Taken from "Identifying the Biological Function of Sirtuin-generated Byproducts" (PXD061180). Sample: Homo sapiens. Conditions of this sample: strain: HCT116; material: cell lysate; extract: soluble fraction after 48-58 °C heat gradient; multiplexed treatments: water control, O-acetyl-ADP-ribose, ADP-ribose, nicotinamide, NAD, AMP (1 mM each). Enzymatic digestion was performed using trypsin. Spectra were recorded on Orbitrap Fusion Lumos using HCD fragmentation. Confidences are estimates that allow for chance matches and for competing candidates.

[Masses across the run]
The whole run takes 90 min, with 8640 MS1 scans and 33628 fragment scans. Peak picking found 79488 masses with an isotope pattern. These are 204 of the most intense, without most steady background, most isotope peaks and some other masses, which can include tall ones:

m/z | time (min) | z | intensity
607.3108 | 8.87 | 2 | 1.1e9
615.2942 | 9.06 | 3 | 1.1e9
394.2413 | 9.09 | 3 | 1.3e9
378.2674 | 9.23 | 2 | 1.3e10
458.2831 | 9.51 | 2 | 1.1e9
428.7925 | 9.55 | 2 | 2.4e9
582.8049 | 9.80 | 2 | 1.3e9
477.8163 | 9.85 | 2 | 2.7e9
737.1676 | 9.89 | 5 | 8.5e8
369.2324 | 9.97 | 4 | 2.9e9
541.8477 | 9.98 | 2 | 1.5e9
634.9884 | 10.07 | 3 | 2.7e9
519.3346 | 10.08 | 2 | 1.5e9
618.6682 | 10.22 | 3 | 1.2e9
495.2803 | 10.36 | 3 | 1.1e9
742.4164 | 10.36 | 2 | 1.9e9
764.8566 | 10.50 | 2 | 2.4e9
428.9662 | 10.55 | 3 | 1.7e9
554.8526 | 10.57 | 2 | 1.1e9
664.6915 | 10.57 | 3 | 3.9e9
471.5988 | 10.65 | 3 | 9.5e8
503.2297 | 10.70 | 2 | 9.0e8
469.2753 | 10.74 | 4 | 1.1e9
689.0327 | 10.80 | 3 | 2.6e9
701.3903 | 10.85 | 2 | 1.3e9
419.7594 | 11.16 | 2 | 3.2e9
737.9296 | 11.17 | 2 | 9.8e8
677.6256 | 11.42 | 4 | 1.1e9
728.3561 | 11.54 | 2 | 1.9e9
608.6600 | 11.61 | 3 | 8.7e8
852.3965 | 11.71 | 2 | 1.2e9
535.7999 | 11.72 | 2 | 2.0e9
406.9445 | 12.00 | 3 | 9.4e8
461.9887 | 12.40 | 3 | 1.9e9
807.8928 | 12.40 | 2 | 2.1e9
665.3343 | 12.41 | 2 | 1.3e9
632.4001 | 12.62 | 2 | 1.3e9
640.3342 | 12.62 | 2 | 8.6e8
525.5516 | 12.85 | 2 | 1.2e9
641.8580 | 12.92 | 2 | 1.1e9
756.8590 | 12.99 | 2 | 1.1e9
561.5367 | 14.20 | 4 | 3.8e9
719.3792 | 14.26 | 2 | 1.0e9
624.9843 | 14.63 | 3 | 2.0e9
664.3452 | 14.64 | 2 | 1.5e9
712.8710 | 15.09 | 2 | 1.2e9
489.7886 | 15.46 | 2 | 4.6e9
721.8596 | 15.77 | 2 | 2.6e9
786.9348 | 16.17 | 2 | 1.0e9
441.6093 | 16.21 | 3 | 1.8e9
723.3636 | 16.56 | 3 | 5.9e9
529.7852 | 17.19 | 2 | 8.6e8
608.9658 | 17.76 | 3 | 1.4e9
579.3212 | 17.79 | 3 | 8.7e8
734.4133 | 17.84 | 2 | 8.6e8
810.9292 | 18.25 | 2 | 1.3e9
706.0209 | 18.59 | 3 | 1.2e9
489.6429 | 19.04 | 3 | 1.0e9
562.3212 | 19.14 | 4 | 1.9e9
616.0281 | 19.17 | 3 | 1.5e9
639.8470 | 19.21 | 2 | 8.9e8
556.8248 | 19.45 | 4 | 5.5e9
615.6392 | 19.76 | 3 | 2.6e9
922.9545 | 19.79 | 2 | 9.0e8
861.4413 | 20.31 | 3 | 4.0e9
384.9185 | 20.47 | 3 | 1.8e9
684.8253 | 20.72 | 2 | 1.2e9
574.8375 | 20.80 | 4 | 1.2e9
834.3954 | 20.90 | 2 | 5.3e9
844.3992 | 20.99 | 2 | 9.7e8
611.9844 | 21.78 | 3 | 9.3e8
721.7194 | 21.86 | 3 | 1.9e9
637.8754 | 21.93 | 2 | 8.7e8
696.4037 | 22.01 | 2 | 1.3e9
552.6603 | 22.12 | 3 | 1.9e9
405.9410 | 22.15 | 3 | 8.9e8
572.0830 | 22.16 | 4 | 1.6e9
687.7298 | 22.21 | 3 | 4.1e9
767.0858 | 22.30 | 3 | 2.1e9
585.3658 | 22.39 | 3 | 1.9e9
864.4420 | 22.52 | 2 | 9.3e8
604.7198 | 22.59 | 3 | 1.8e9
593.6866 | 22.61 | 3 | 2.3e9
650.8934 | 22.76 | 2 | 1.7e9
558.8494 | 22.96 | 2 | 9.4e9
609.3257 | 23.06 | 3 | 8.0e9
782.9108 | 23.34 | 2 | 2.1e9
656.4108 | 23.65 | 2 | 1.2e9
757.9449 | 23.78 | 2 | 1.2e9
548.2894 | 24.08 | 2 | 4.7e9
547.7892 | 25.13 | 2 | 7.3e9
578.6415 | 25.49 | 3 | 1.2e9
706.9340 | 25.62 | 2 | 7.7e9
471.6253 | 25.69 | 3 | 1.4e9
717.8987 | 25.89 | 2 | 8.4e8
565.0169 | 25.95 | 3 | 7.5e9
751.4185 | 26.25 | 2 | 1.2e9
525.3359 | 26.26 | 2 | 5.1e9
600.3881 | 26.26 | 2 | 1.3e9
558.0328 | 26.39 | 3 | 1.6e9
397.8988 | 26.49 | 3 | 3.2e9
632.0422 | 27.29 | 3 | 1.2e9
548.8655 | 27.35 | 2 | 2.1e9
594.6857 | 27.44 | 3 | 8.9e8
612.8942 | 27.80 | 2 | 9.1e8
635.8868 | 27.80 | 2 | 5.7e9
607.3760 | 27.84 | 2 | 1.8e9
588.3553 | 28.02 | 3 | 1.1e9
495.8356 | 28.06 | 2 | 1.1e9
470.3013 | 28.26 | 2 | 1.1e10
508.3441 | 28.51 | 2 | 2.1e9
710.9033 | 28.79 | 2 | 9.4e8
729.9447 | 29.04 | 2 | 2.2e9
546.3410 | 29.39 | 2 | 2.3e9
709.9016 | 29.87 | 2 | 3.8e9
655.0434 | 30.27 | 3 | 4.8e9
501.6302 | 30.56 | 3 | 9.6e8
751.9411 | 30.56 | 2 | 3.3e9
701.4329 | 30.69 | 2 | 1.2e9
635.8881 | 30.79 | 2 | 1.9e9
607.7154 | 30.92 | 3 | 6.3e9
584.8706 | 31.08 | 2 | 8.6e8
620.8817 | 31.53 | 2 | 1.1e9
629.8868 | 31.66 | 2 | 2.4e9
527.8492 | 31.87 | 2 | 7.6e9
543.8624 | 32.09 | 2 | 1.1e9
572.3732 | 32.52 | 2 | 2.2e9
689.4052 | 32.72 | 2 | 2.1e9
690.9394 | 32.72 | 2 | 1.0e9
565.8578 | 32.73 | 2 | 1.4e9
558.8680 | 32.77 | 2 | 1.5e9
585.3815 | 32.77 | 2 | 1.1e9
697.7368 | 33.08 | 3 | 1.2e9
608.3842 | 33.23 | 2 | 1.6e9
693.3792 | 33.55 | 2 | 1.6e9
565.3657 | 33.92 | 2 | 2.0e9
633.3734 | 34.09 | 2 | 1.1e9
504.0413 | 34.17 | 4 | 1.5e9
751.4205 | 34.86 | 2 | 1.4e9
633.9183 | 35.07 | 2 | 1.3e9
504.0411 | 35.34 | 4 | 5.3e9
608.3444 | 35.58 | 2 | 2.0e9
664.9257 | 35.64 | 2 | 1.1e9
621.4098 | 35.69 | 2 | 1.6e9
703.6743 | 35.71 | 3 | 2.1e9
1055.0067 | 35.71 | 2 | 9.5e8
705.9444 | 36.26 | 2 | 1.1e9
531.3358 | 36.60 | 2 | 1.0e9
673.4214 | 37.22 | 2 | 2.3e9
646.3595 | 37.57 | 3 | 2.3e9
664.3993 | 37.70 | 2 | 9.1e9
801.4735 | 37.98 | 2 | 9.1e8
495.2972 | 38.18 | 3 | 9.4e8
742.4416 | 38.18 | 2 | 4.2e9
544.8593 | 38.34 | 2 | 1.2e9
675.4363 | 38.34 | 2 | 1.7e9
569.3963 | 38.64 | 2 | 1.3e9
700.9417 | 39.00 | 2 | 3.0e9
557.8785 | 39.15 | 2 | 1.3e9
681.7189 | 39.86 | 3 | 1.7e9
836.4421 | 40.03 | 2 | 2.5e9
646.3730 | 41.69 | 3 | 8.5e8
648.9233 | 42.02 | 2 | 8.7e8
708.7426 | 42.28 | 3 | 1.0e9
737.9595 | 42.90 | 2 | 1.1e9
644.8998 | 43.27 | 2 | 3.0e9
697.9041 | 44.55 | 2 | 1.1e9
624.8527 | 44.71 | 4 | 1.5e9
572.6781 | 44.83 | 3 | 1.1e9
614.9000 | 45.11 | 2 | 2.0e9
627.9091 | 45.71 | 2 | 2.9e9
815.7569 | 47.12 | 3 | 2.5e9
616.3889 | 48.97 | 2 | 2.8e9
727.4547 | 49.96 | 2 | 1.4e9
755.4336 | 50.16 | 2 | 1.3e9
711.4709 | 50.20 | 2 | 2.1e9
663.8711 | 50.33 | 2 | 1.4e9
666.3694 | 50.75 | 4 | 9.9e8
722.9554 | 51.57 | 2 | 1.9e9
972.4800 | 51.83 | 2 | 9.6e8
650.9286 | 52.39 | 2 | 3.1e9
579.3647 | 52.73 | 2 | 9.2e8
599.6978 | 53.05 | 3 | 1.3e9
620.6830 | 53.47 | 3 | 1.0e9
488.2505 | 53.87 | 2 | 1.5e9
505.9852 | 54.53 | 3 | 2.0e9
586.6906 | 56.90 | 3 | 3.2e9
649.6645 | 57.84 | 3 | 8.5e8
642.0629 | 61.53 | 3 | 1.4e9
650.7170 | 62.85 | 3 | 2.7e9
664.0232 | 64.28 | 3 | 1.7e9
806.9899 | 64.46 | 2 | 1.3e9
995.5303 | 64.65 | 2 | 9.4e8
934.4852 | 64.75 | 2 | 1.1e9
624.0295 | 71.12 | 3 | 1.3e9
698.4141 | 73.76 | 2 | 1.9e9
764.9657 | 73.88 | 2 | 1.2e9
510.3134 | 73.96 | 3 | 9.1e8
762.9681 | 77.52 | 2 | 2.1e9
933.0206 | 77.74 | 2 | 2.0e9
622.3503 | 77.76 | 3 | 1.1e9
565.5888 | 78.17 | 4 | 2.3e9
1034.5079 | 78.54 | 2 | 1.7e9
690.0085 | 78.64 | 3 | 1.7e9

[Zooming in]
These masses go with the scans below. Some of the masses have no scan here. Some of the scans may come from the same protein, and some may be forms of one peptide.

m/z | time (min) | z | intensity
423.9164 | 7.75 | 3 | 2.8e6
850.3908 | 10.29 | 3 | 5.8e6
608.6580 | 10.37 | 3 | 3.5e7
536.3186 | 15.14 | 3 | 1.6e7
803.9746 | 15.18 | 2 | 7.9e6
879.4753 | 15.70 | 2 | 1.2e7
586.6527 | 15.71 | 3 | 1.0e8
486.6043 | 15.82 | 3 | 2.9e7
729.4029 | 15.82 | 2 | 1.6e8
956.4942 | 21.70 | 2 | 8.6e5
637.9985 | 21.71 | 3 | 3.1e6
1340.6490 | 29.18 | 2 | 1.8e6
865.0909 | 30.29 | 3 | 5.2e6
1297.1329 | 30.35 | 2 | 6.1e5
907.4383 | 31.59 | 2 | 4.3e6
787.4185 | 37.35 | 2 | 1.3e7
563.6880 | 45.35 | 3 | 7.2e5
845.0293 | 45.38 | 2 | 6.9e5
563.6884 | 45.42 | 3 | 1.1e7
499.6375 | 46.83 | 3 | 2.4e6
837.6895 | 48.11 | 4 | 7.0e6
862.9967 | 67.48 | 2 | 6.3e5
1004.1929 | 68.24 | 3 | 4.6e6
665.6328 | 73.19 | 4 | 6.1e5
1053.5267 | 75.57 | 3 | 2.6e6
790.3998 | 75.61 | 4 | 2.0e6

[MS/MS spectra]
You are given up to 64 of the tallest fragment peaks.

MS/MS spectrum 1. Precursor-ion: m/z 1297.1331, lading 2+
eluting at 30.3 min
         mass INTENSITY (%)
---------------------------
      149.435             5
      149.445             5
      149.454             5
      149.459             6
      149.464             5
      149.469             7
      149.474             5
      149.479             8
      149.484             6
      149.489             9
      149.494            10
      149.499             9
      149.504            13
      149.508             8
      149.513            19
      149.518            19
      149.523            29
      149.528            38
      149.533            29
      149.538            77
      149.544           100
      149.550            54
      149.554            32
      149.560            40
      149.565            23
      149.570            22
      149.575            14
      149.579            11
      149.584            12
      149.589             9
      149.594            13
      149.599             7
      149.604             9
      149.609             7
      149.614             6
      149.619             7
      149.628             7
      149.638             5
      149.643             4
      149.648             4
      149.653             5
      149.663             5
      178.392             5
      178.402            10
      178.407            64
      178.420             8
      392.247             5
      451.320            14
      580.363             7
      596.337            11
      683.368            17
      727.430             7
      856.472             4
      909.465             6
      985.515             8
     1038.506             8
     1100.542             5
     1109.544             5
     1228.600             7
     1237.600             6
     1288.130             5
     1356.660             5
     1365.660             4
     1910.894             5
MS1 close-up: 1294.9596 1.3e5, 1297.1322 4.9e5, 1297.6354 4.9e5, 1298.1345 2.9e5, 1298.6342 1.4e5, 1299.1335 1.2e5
Candidate: (tmtpro)-SGFSPEEAQQQDEEFEK(tmtpro) - fairly confident, 90%
Ions assigned: b1 at 392.247, y1 at 451.320, y2 at 580.363, b3 at 596.337, b4 at 683.368, y3 at 727.430, y4 at 856.472, b6 at 909.465, y5 at 985.515, b7 at 1038.506, y6 at 1100.542, b8 at 1109.544, y7 at 1228.600, b9 at 1237.600, p-H2O^2 at 1288.130, y8 at 1356.660, b10 at 1365.660, y13 at 1910.894

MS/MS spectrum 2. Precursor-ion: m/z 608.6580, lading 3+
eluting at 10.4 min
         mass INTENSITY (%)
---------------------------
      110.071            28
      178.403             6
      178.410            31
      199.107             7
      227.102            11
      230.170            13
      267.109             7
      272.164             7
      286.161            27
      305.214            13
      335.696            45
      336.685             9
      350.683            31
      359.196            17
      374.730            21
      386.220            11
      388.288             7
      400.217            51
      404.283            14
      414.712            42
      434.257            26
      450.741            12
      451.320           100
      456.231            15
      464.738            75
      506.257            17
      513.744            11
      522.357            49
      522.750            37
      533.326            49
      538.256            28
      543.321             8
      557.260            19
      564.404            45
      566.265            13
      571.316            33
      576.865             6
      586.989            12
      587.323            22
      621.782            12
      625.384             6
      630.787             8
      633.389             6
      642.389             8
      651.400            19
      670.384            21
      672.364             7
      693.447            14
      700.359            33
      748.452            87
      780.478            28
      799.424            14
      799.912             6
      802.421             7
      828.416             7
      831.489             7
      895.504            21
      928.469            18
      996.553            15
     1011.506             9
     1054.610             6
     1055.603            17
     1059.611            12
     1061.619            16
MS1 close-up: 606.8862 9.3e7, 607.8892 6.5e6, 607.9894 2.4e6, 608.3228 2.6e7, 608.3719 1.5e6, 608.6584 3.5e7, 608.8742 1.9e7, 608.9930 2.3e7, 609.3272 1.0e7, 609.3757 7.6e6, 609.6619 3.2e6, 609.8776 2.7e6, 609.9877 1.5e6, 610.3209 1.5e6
Candidate: (tmtpro)-EHEQTDSEIK(tmtpro) - confident, 99%
Ions assigned: imm(H) at 110.071, int. HE at 267.109, b2^2 at 286.161, whole tag at 305.214, b3^2 at 350.683, b4^2 at 414.712, b1 at 434.257, y1 at 451.320, b5-H2O^2 at 456.231, b6-H2O^2 at 513.744, b6^2 at 522.750, a2 at 543.321, b7-H2O^2 at 557.260, y2 at 564.404, b7^2 at 566.265, b2 at 571.316, b8-H2O^2 at 621.782, b8^2 at 630.787, a3 at 672.364, y3 at 693.447, b3 at 700.359, y4 at 780.478, b4 at 828.416, y5 at 895.504, y6 at 996.553

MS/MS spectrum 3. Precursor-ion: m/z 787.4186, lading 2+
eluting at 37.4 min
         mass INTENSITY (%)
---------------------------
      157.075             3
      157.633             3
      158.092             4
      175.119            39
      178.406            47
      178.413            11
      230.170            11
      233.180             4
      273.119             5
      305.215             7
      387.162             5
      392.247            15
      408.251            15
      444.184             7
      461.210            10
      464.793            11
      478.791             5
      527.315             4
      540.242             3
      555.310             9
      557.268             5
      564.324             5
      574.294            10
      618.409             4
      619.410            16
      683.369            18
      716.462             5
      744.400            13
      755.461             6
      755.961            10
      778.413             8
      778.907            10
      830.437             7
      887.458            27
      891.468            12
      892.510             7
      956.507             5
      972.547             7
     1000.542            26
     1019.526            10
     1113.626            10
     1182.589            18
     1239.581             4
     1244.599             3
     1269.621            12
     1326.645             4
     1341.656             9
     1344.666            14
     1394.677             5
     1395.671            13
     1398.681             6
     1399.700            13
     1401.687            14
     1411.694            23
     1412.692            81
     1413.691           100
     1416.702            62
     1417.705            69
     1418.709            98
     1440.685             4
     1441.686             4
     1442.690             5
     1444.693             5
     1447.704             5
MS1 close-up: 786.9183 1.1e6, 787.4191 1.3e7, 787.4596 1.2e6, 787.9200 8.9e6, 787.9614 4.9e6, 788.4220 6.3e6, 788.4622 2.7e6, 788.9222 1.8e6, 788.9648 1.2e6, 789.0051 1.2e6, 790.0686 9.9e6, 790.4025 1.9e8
Candidate: (tmtpro)-SYQFGIIGNDR - confident, 99%
Ions assigned: y1-NH3 at 158.092, y1 at 175.119, y2-NH3 at 273.119, whole tag at 305.215, y3-NH3 at 387.162, b1 at 392.247, y4-NH3 at 444.184, y4 at 461.210, a2 at 527.315, b2 at 555.310, y5-NH3 at 557.268, y5 at 574.294, b3 at 683.369, y7 at 744.400, p-H2O^2 at 778.413, p-NH3^2 at 778.907, b4 at 830.437, b5 at 887.458, y8 at 891.468, a6 at 972.547, b6 at 1000.542, y9 at 1019.526, b7 at 1113.626, y10 at 1182.589

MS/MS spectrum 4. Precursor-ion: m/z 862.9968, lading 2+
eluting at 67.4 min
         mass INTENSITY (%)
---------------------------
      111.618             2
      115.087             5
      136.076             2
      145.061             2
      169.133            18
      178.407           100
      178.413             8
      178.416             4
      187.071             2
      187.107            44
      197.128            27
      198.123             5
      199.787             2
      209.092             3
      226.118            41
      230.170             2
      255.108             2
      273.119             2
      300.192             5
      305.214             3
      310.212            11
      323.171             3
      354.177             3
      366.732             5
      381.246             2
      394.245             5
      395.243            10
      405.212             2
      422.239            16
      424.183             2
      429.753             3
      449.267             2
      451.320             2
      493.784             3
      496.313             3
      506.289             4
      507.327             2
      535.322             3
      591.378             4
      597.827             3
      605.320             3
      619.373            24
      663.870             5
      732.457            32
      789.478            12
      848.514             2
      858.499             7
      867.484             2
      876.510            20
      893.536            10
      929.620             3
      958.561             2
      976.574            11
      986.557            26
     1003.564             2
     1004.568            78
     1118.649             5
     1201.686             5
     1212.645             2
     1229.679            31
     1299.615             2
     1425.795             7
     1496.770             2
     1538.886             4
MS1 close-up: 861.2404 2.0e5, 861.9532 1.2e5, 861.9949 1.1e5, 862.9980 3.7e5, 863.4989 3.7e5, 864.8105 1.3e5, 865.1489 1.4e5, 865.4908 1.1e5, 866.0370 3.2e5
Candidate: (tmtpro)-GSGLLGSQPQPVIPA - confident, 99%
Ions assigned: int. SG at 145.061, int. PV-CO at 169.133, y2 at 187.107, int. PV at 197.128, int. QP-CO at 198.123, int. QP at 226.118, int. GSQ-H2O at 255.108, int. GSQ at 273.119, y3 at 300.192, whole tag at 305.214, int. PVI at 310.212, int. PQP at 323.171, int. QPQ at 354.177, int. PQPV at 422.239, b2 at 449.267, y5 at 496.313, b3 at 506.289, int. PQPVI at 535.322, a4 at 591.378, b4 at 619.373, b5 at 732.457, b6 at 789.478, a7 at 848.514, b7-H2O at 858.499, b7 at 876.510, a8 at 976.574, b8-H2O at 986.557, b8 at 1004.568, y12-H2O at 1201.686, b10-NH3 at 1212.645, b10 at 1229.679, b12 at 1425.795, b13 at 1538.886

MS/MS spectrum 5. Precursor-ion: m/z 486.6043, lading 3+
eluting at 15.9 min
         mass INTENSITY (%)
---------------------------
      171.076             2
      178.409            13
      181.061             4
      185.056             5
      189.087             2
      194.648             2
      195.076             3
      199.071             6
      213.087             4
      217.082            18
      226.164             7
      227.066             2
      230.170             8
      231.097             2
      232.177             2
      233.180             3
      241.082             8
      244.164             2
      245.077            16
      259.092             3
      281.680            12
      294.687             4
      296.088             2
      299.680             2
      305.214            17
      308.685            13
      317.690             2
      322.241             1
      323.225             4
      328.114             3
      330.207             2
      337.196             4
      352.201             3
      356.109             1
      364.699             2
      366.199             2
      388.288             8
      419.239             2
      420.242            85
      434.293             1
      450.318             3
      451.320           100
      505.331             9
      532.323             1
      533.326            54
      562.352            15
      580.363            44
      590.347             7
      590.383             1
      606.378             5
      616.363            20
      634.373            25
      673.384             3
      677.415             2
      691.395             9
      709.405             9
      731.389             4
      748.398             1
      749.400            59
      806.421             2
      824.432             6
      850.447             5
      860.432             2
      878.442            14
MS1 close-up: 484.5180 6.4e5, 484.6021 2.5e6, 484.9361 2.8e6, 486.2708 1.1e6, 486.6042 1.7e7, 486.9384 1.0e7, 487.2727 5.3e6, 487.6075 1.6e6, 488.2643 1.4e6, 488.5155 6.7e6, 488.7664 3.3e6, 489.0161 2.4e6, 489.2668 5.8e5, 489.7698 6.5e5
Candidate: (tmtpro)-DLTDEEK(tmtpro) - confident, 99%
Ions assigned: int. TD-CO at 189.087, int. TD-H2O at 199.071, int. TD at 217.082, y1^2 at 226.164, int. DE-H2O at 227.066, int. EE-CO at 231.097, int. EE-H2O at 241.082, int. DE at 245.077, int. EE at 259.092, y2-H2O^2 at 281.680, whole tag at 305.214, b1 at 420.242, y1-NH3 at 434.293, y1 at 451.320, a2 at 505.331, b2 at 533.326, y2-H2O at 562.352, y2 at 580.363, a3 at 606.378, b3-H2O at 616.363, b3 at 634.373, y3-H2O at 691.395, y3 at 709.405, b4-H2O at 731.389, b4 at 749.400, y4-H2O at 806.421, y4 at 824.432, a5 at 850.447, b5-H2O at 860.432, b5 at 878.442

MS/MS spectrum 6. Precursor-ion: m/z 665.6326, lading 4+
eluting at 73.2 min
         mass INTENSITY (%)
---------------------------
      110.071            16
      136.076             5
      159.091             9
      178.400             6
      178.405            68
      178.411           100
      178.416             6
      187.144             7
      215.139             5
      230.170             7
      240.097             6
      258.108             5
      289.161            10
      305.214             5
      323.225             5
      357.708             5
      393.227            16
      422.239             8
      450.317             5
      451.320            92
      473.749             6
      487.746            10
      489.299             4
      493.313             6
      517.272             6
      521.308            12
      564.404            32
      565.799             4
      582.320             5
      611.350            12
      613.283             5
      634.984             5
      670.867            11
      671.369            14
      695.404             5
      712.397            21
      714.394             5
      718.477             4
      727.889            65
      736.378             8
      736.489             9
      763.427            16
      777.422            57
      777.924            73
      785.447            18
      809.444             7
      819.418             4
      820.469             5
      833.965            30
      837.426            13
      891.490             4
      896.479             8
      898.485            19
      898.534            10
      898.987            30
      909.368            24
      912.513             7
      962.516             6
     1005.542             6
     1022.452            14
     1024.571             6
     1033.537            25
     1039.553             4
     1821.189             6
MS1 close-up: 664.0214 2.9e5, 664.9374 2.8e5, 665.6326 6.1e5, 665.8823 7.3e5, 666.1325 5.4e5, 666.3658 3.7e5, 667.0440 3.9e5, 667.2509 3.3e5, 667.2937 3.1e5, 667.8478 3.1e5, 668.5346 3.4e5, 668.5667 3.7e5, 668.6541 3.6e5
Candidate: (tmtpro)-YNLNSHPPLNVLEQATIK(tmtpro) - confident, 99%
Ions assigned: imm(H) at 110.071, imm(Y) at 136.076, whole tag at 305.214, int. PPLN at 422.239, y1 at 451.320, b6^2 at 517.272, int. PPLNV at 521.308, y2 at 564.404, b7^2 at 565.799, b2 at 582.320, b9^2 at 670.867, b9^2 13C at 671.369, b3 at 695.404, y4-H2O at 718.477, b10^2 at 727.889, y4 at 736.489, b11^2 at 777.422, b11^2 13C at 777.924, b4 at 809.444, b12^2 at 833.965, b5 at 896.479, b13^2 at 898.485, b13^2 13C at 898.987, b14^2 at 962.516, a6 at 1005.542, b6 at 1033.537, b16-H2O^2 at 1039.553

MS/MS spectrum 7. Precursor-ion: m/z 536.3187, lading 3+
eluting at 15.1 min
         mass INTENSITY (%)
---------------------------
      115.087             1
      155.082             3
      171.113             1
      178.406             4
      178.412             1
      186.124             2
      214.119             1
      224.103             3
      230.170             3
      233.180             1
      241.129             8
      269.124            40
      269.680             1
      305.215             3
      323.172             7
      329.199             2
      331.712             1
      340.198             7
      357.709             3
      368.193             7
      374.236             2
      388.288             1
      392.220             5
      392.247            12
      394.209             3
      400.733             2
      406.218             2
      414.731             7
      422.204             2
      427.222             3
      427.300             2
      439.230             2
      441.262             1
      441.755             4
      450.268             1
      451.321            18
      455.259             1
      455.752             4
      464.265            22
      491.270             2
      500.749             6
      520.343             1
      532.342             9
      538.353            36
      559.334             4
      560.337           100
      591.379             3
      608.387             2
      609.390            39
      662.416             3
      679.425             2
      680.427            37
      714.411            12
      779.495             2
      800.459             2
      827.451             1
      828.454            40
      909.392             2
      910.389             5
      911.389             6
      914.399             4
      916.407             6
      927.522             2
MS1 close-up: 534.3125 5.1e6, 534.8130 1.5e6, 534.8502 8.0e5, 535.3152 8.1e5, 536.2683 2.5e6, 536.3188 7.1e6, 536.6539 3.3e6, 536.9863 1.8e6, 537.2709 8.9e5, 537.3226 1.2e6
Candidate: (tmtpro)-SPAPGNVAASK(tmtpro) - confident, 99%
Ions assigned: int. PG at 155.082, int. VA at 171.113, int. NV-CO at 186.124, int. NV at 214.119, int. PGN at 269.124, y2^2 at 269.680, whole tag at 305.215, int. PAPG at 323.172, y4-H2O^2 at 331.712, int. PGNV at 368.193, b1 at 392.247, int. PGNVA at 439.230, y1 at 451.321, y2-H2O at 520.343, a3 at 532.342, y2 at 538.353, b3 at 560.337, y3-H2O at 591.379, y3 at 609.390, y4-H2O at 662.416, y4 at 680.427, b5 at 714.411, y5 at 779.495, a6 at 800.459, b6 at 828.454, b7 at 927.522

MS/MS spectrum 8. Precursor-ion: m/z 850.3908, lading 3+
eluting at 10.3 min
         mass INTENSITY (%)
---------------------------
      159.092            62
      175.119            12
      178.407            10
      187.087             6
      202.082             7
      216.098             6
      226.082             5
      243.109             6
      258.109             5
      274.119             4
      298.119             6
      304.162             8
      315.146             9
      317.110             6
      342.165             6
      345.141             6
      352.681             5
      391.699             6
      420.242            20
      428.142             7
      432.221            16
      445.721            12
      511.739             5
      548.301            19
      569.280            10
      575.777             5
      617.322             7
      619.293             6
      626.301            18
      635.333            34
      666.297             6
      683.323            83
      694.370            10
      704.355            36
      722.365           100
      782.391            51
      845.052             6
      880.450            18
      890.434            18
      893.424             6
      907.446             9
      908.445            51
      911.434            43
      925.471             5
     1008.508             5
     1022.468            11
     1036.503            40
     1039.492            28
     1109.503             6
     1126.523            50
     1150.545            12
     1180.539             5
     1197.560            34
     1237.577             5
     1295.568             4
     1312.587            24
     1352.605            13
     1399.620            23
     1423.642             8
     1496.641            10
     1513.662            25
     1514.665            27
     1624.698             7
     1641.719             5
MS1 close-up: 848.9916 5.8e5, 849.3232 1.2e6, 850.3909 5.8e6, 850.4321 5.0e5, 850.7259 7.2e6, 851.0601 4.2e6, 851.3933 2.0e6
Candidate: (tmtpro)-DQSSWQNSDASQEVGGHQER - confident, 99%
Ions assigned: imm(W) at 159.092, y1 at 175.119, int. NS at 202.082, int. QS at 216.098, int. QN at 243.109, int. QE at 258.109, int. SW at 274.119, y2 at 304.162, int. WQ at 315.146, int. NSD at 317.110, y6^2 at 342.165, int. SQE at 345.141, y7^2 at 391.699, b1 at 420.242, y3 at 432.221, y9-NH3^2 at 511.739, b2 at 548.301, y4 at 569.280, b3-H2O at 617.322, y5 at 626.301, b3 at 635.333, y6-NH3 at 666.297, y6 at 683.323, a4 at 694.370, b4-H2O at 704.355, b4 at 722.365, y7 at 782.391, a5 at 880.450, b5-H2O at 890.434, y8-H2O at 893.424, b5 at 908.445, y8 at 911.434, a6 at 1008.508, y9-NH3 at 1022.468, b6 at 1036.503, y9 at 1039.492, y10-NH3 at 1109.503, y10 at 1126.523, b7 at 1150.545, y11-NH3 at 1180.539, y11 at 1197.560, b8 at 1237.577, y12-NH3 at 1295.568, y12 at 1312.587, b9 at 1352.605, y13 at 1399.620, b10 at 1423.642, y14-NH3 at 1496.641, y14 at 1513.662, y14 13C at 1514.665, y15-NH3 at 1624.698, y15 at 1641.719

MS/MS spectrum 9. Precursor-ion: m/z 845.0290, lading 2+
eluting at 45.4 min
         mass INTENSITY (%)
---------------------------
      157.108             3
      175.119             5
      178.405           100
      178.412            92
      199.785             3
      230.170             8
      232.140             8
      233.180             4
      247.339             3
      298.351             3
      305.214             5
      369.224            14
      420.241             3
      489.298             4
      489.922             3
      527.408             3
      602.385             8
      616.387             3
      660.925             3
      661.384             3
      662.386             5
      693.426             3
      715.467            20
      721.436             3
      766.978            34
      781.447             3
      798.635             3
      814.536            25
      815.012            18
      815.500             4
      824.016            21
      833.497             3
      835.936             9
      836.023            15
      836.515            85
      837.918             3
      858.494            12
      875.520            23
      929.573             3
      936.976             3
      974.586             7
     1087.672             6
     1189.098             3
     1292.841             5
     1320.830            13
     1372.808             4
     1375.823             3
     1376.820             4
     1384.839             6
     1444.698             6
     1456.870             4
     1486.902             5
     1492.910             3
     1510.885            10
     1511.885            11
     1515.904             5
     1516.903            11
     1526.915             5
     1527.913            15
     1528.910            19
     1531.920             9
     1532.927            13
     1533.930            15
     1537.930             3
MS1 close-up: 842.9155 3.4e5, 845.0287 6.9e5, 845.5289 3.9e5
Candidate: (tmtpro)-PSLLVPVGPRPPR - confident, 99%
Ions assigned: y1-H2O at 157.108, y1 at 175.119, whole tag at 305.214, y3 at 369.224, b2 at 489.298, b3 at 602.385, b10^2 at 660.925, b4 at 715.467, b5 at 814.536, p-H2O^2 at 836.023, p-NH3^2 at 836.515, y8-NH3 at 858.494, y8 at 875.520, y9 at 974.586, y10 at 1087.672, a10 at 1292.841, b10 at 1320.830

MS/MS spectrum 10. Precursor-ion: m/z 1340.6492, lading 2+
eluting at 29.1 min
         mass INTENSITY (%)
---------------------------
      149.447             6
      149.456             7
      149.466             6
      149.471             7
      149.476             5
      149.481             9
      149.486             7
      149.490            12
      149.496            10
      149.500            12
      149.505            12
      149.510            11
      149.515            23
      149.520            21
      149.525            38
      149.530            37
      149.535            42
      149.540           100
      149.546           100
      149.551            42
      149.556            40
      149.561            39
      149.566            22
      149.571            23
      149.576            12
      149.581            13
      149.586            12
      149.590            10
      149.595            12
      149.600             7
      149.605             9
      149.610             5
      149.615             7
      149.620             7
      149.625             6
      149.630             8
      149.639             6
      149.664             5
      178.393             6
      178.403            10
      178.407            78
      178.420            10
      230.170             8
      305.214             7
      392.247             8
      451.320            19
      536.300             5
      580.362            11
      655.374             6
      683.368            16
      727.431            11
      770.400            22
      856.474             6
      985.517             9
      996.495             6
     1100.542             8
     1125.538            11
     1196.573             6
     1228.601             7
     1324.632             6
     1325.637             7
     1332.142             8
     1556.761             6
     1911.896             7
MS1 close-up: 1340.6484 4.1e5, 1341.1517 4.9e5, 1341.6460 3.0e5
Against scan 1, this peptide measures about 87.03 Da heavier. Recurring here: scan 1's b1, y1, y2, y3, y4, y5, y6 and y7. Shifted by that mass: that scan's b3 to 683.368 (b4 here), b4 to 770.400 (b5 here), b6 to 996.495 (b7 here), b7 to 1125.538 (b8 here), b8 to 1196.573 (b9 here).
Candidate: (tmtpro)-SSGFSPEEAQQQDEEFEK(tmtpro) - confident, 99%
Ions assigned: whole tag at 305.214, b1 at 392.247, y1 at 451.320, b3 at 536.300, y2 at 580.362, a4 at 655.374, b4 at 683.368, y3 at 727.431, b5 at 770.400, y4 at 856.474, y5 at 985.517, b7 at 996.495, y6 at 1100.542, b8 at 1125.538, b9 at 1196.573, y7 at 1228.601, b10 at 1324.632, b10 13C at 1325.637, p-NH3^2 at 1332.142

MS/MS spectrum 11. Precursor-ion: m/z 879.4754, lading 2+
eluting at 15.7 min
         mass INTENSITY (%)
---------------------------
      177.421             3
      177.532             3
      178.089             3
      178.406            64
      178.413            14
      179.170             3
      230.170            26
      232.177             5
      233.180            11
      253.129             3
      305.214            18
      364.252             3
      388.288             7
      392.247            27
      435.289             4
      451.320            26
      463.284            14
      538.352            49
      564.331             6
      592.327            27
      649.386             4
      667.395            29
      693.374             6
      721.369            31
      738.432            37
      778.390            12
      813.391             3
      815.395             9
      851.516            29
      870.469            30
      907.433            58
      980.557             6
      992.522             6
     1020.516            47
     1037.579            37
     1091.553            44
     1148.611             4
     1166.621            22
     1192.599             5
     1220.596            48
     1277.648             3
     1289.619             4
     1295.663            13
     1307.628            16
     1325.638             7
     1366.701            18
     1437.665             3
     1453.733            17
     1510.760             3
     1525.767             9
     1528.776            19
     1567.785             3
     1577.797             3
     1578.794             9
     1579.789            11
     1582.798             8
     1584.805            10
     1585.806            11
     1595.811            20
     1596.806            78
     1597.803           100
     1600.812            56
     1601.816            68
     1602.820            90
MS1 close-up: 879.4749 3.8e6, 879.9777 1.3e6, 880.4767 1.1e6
Candidate: (tmtpro)-SAEEGELAESK(tmtpro) - confident, 99%
Ions assigned: whole tag at 305.214, a1 at 364.252, b1 at 392.247, a2 at 435.289, y1 at 451.320, b2 at 463.284, y2 at 538.352, a3 at 564.331, b3 at 592.327, y3-H2O at 649.386, y3 at 667.395, a4 at 693.374, b4 at 721.369, y4 at 738.432, b5 at 778.390, y5 at 851.516, p-H2O^2 at 870.469, b6 at 907.433, y6 at 980.557, a7 at 992.522, b7 at 1020.516, y7 at 1037.579, b8 at 1091.553, y8-H2O at 1148.611, y8 at 1166.621, a9 at 1192.599, b9 at 1220.596, y9-H2O at 1277.648, b10-H2O at 1289.619, y9 at 1295.663, b10 at 1307.628, y10 at 1366.701

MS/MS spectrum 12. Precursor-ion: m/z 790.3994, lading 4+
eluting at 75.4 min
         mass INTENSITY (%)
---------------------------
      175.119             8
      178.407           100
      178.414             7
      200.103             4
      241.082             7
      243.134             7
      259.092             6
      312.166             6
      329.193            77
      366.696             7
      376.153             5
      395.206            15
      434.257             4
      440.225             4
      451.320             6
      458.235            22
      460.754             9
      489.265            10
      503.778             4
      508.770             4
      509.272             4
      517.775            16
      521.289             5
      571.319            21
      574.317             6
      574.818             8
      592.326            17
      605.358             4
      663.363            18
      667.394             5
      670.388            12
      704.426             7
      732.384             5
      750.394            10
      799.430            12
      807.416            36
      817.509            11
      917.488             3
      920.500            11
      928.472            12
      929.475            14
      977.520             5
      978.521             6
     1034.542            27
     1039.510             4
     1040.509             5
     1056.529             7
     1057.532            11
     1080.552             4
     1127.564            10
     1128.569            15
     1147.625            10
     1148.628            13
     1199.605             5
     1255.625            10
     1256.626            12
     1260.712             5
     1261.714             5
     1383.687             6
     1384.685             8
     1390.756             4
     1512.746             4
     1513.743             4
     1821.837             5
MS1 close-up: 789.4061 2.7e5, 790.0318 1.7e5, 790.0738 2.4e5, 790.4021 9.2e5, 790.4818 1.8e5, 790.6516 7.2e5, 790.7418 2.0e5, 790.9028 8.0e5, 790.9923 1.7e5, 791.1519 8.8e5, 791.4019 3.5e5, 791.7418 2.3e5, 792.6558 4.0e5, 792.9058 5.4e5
Candidate: (tmtpro)-ESAASGLGGLLEEEGAGAGAAQEEVLEPGR - confident, 99%
Ions assigned: y1 at 175.119, int. AQ at 200.103, int. EE-H2O at 241.082, int. LE at 243.134, int. EE at 259.092, y3-NH3 at 312.166, y3 at 329.193, b1 at 434.257, y4-H2O at 440.225, y4 at 458.235, b2 at 521.289, y5 at 571.319, b3-H2O at 574.317, b3 at 592.326, b4 at 663.363, y6 at 670.388, b5-H2O at 732.384, b5 at 750.394, y7 at 799.430, b6 at 807.416, b7 at 920.500, y8 at 928.472, y8 13C at 929.475, b8 at 977.520, b9 at 1034.542, y9-NH3 at 1039.510, y9-NH3 13C at 1040.509, y9 at 1056.529, y10 at 1127.564, b10 at 1147.625, b10 13C at 1148.628, y12 at 1255.625, y12 13C at 1256.626, b11 at 1260.712, b11 13C at 1261.714, y14 at 1383.687, y14 13C at 1384.685

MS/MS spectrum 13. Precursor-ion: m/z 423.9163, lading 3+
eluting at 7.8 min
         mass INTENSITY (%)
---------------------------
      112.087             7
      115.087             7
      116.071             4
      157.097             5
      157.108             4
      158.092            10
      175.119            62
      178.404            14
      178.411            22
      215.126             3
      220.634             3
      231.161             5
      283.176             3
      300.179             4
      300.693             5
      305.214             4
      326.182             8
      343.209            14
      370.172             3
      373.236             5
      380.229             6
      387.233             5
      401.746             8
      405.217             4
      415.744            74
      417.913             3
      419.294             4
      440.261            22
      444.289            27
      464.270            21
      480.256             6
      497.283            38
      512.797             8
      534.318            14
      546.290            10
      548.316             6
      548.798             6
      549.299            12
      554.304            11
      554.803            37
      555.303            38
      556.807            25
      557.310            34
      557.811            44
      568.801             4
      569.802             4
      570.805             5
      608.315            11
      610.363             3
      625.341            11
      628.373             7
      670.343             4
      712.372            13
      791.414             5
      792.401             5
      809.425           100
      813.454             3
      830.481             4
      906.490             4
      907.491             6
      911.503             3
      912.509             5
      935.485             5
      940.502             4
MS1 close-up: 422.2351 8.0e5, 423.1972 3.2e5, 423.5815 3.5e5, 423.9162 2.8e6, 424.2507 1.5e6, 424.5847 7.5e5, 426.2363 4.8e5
Candidate: (tmtpro)-RPSQGPPAR - confident, 99%
Ions assigned: imm(R-NH3) at 112.087, y1-H2O at 157.108, y1-NH3 at 158.092, y1 at 175.119, y4^2 at 220.634, b1^2 at 231.161, whole tag at 305.214, y3-NH3 at 326.182, y3 at 343.209, int. PSQG at 370.172, b4^2 at 387.233, y8^2 at 405.217, b5^2 at 415.744, p-H2O^3 at 417.913, y4 at 440.261, b6^2 at 464.270, y5-NH3 at 480.256, y5 at 497.283, b7^2 at 512.797, b8^2 at 548.316, y6-NH3 at 608.315, y6 at 625.341, b3-NH3 at 628.373, y7 at 712.372, y8-H2O at 791.414, y8-NH3 at 792.401, y8 at 809.425, b5-NH3 at 813.454, b5 at 830.481

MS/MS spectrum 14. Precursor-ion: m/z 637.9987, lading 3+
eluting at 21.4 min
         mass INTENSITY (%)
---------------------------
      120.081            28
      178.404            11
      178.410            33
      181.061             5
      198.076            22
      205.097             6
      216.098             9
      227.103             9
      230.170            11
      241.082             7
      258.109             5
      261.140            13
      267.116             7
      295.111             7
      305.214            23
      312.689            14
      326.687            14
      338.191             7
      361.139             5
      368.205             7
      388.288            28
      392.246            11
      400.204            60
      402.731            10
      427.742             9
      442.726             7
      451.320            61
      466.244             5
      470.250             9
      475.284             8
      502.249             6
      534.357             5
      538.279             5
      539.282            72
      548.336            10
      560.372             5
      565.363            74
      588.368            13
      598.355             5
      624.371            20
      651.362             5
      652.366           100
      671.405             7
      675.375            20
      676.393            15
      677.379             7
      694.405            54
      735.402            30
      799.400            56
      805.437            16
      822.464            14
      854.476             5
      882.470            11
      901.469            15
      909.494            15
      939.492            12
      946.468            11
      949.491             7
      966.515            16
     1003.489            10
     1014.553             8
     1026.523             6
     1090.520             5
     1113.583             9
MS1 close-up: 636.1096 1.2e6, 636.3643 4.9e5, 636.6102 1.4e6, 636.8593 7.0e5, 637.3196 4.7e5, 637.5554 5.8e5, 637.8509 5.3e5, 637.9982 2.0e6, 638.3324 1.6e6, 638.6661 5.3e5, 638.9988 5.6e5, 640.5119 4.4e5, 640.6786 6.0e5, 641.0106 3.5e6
Candidate: (tmtpro)-SM(ox)IM(ox)FGSQENK(tmtpro) - confident, 99%
Ions assigned: imm(F) at 120.081, int. FG at 205.097, int. SQ at 216.098, int. QE at 258.109, int. M(ox)F-CO at 267.116, int. M(ox)F at 295.111, whole tag at 305.214, b1 at 392.246, y4-H2O^2 at 402.731, y1 at 451.320, b2-CH4SO at 475.284, b2 at 539.282, y2-NH3 at 548.336, y2 at 565.363, b3-CH4SO at 588.368, a3 at 624.371, b3 at 652.366, y3-H2O at 676.393, y3-NH3 at 677.379, y3 at 694.405, b4-CH4SO at 735.402, b4 at 799.400, y4-NH3 at 805.437, y4 at 822.464, b5-CH4SO at 882.470, y5 at 909.494, b6-CH4SO at 939.492, b5 at 946.468, y6-NH3 at 949.491, y6 at 966.515, b6 at 1003.489, b7-CH4SO at 1026.523, b7 at 1090.520, y7 at 1113.583

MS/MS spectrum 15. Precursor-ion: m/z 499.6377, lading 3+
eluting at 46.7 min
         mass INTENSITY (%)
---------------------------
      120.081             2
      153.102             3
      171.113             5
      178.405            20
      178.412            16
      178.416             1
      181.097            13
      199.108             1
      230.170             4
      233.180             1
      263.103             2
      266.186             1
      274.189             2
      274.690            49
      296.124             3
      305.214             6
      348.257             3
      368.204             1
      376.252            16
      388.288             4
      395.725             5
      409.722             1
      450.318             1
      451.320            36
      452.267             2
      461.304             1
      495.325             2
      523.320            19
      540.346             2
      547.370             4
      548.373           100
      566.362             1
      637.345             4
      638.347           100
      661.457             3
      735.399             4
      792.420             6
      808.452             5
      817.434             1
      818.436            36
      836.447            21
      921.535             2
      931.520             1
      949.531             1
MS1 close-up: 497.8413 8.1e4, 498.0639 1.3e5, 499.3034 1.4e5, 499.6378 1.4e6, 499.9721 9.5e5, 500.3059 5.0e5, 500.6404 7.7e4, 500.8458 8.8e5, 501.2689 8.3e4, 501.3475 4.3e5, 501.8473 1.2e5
Candidate: unknown

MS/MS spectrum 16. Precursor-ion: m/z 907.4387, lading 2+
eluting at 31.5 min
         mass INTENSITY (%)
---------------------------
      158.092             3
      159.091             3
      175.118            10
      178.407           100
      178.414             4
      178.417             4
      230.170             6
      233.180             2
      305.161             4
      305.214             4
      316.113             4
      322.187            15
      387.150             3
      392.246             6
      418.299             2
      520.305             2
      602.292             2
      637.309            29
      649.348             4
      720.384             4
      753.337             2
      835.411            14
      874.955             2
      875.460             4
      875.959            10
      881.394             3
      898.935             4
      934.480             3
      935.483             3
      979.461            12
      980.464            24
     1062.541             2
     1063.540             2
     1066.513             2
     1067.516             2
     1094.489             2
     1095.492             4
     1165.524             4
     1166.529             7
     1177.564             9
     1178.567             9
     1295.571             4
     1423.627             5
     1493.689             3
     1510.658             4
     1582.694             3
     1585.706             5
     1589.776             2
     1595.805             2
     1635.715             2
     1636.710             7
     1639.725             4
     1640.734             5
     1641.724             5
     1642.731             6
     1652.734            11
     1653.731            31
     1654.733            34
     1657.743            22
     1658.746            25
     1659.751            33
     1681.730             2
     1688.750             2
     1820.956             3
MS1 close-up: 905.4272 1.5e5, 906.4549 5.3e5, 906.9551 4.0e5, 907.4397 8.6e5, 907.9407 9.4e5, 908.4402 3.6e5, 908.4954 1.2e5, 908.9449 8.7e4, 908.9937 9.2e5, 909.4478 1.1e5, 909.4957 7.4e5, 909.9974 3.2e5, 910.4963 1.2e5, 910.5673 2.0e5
Candidate: (tmtpro)-SQEADVQDWEFR - confident, 99%
Ions assigned: y1-NH3 at 158.092, imm(W) at 159.091, y1 at 175.118, y2-NH3 at 305.161, whole tag at 305.214, int. EAD at 316.113, y2 at 322.187, b1 at 392.246, b2 at 520.305, y4 at 637.309, b3 at 649.348, b4 at 720.384, b5 at 835.411, b6 at 934.480, b6 13C at 935.483, y7 at 979.461, b7 at 1062.541, y8 at 1094.489, y9 at 1165.524, b8 at 1177.564, b8 13C at 1178.567

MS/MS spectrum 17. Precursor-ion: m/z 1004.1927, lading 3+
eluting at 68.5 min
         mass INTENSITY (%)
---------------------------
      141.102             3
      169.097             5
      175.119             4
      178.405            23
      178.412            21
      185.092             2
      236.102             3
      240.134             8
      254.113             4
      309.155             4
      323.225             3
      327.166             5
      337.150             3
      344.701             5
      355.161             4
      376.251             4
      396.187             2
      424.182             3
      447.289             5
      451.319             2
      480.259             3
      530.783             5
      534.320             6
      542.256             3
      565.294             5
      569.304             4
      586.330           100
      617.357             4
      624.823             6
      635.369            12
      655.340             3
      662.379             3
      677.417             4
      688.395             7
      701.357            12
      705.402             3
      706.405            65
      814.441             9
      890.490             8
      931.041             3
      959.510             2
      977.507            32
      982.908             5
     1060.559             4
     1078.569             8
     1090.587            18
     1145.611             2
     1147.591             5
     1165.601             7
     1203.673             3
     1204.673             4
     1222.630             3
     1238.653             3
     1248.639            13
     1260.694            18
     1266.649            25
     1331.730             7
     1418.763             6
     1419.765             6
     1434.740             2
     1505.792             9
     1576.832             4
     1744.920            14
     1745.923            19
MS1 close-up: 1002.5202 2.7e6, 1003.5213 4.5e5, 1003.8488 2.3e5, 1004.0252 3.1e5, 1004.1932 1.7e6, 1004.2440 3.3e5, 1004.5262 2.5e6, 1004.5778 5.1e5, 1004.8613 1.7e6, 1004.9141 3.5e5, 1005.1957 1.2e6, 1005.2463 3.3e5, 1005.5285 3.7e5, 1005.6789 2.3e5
Candidate: (tmtpro)-AASTAPSSTSTPAASSAGLIYIDPSNLR - confident, 99%
Ions assigned: int. AP-CO at 141.102, int. AP at 169.097, y1 at 175.119, int. PS at 185.092, int. PAA at 240.134, int. PAAS at 327.166, b1 at 376.251, b2 at 447.289, b3 at 534.320, y5-NH3 at 569.304, y5 at 586.330, b4-H2O at 617.357, b4 at 635.369, b5-H2O at 688.395, y6 at 701.357, b5 at 706.405, y7 at 814.441, b7 at 890.490, b8-H2O at 959.510, b9-H2O at 1060.559, b9 at 1078.569, y9 at 1090.587, b10-H2O at 1147.591, b10 at 1165.601, y10 at 1203.673, y10 13C at 1204.673, a11 at 1238.653, b11-H2O at 1248.639, y11 at 1260.694, b11 at 1266.649, y12 at 1331.730, y13 at 1418.763, y13 13C at 1419.765, b13 at 1434.740, p^2 at 1505.792, y15 at 1576.832, y17 at 1744.920, y17 13C at 1745.923

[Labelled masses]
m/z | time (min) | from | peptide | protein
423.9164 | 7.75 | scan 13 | (tmtpro)-RPSQGPPAR | TNKS1BP1
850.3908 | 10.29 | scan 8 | (tmtpro)-DQSSWQNSDASQEVGGHQER | TNKS1BP1
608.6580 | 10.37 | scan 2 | (tmtpro)-EHEQTDSEIK(tmtpro) | TRIP11
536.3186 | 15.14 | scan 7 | (tmtpro)-SPAPGNVAASK(tmtpro) | SARG
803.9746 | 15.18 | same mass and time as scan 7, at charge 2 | (tmtpro)-SPAPGNVAASK(tmtpro) | SARG
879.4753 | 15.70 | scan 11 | (tmtpro)-SAEEGELAESK(tmtpro) | TNKS1BP1
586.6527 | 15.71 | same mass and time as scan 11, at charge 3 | (tmtpro)-SAEEGELAESK(tmtpro) | TNKS1BP1
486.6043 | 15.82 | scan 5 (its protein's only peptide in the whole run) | (tmtpro)-DLTDEEK(tmtpro) | SMARCE1 (rests on one peptide)
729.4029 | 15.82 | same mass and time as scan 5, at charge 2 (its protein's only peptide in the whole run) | (tmtpro)-DLTDEEK(tmtpro) | SMARCE1 (rests on one peptide)
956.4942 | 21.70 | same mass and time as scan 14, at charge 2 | (tmtpro)-SM(ox)IM(ox)FGSQENK(tmtpro) | UBR5
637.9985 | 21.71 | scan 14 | (tmtpro)-SM(ox)IM(ox)FGSQENK(tmtpro) | UBR5
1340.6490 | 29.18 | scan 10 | (tmtpro)-SSGFSPEEAQQQDEEFEK(tmtpro) | TNKS1BP1
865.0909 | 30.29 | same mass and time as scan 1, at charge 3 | (tmtpro)-SGFSPEEAQQQDEEFEK(tmtpro) | TNKS1BP1
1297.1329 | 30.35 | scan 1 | (tmtpro)-SGFSPEEAQQQDEEFEK(tmtpro) | TNKS1BP1
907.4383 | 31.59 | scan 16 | (tmtpro)-SQEADVQDWEFR | TNKS1BP1
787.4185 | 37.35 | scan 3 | (tmtpro)-SYQFGIIGNDR | TNKS1BP1
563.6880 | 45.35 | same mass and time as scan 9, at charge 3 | (tmtpro)-PSLLVPVGPRPPR | TNKS1BP1
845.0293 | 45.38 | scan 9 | (tmtpro)-PSLLVPVGPRPPR | TNKS1BP1
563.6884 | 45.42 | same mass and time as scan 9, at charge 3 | (tmtpro)-PSLLVPVGPRPPR | TNKS1BP1
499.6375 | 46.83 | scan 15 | not assigned | -
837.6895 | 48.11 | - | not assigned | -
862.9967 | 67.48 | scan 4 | (tmtpro)-GSGLLGSQPQPVIPA | UBR5
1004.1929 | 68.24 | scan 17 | (tmtpro)-AASTAPSSTSTPAASSAGLIYIDPSNLR | UBR5
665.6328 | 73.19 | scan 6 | (tmtpro)-YNLNSHPPLNVLEQATIK(tmtpro) | UBR5
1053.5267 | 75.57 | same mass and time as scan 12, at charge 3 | (tmtpro)-ESAASGLGGLLEEEGAGAGAAQEEVLEPGR | TNKS1BP1
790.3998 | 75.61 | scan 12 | (tmtpro)-ESAASGLGGLLEEEGAGAGAAQEEVLEPGR | TNKS1BP1

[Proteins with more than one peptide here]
- Scans 1, 3, 8, 9, 10, 11, 12, 13 and 16: 9 peptides of 182 kDa tankyrase-1-binding protein (TNKS1BP1, Q9C0C2). These scans cover residues 57-69, 836-847, 983-1000, 1044-1063, 1121-1131, 1472-1501, 1543-1551 and 1666-1676 of its 1729 residues.
- Scans 4, 6, 14 and 17: 4 peptides of E3 ubiquitin-protein ligase UBR5 (UBR5, O95071). These scans cover residues 32-49, 168-182, 1341-1351 and 1726-1753 of its 2799 residues.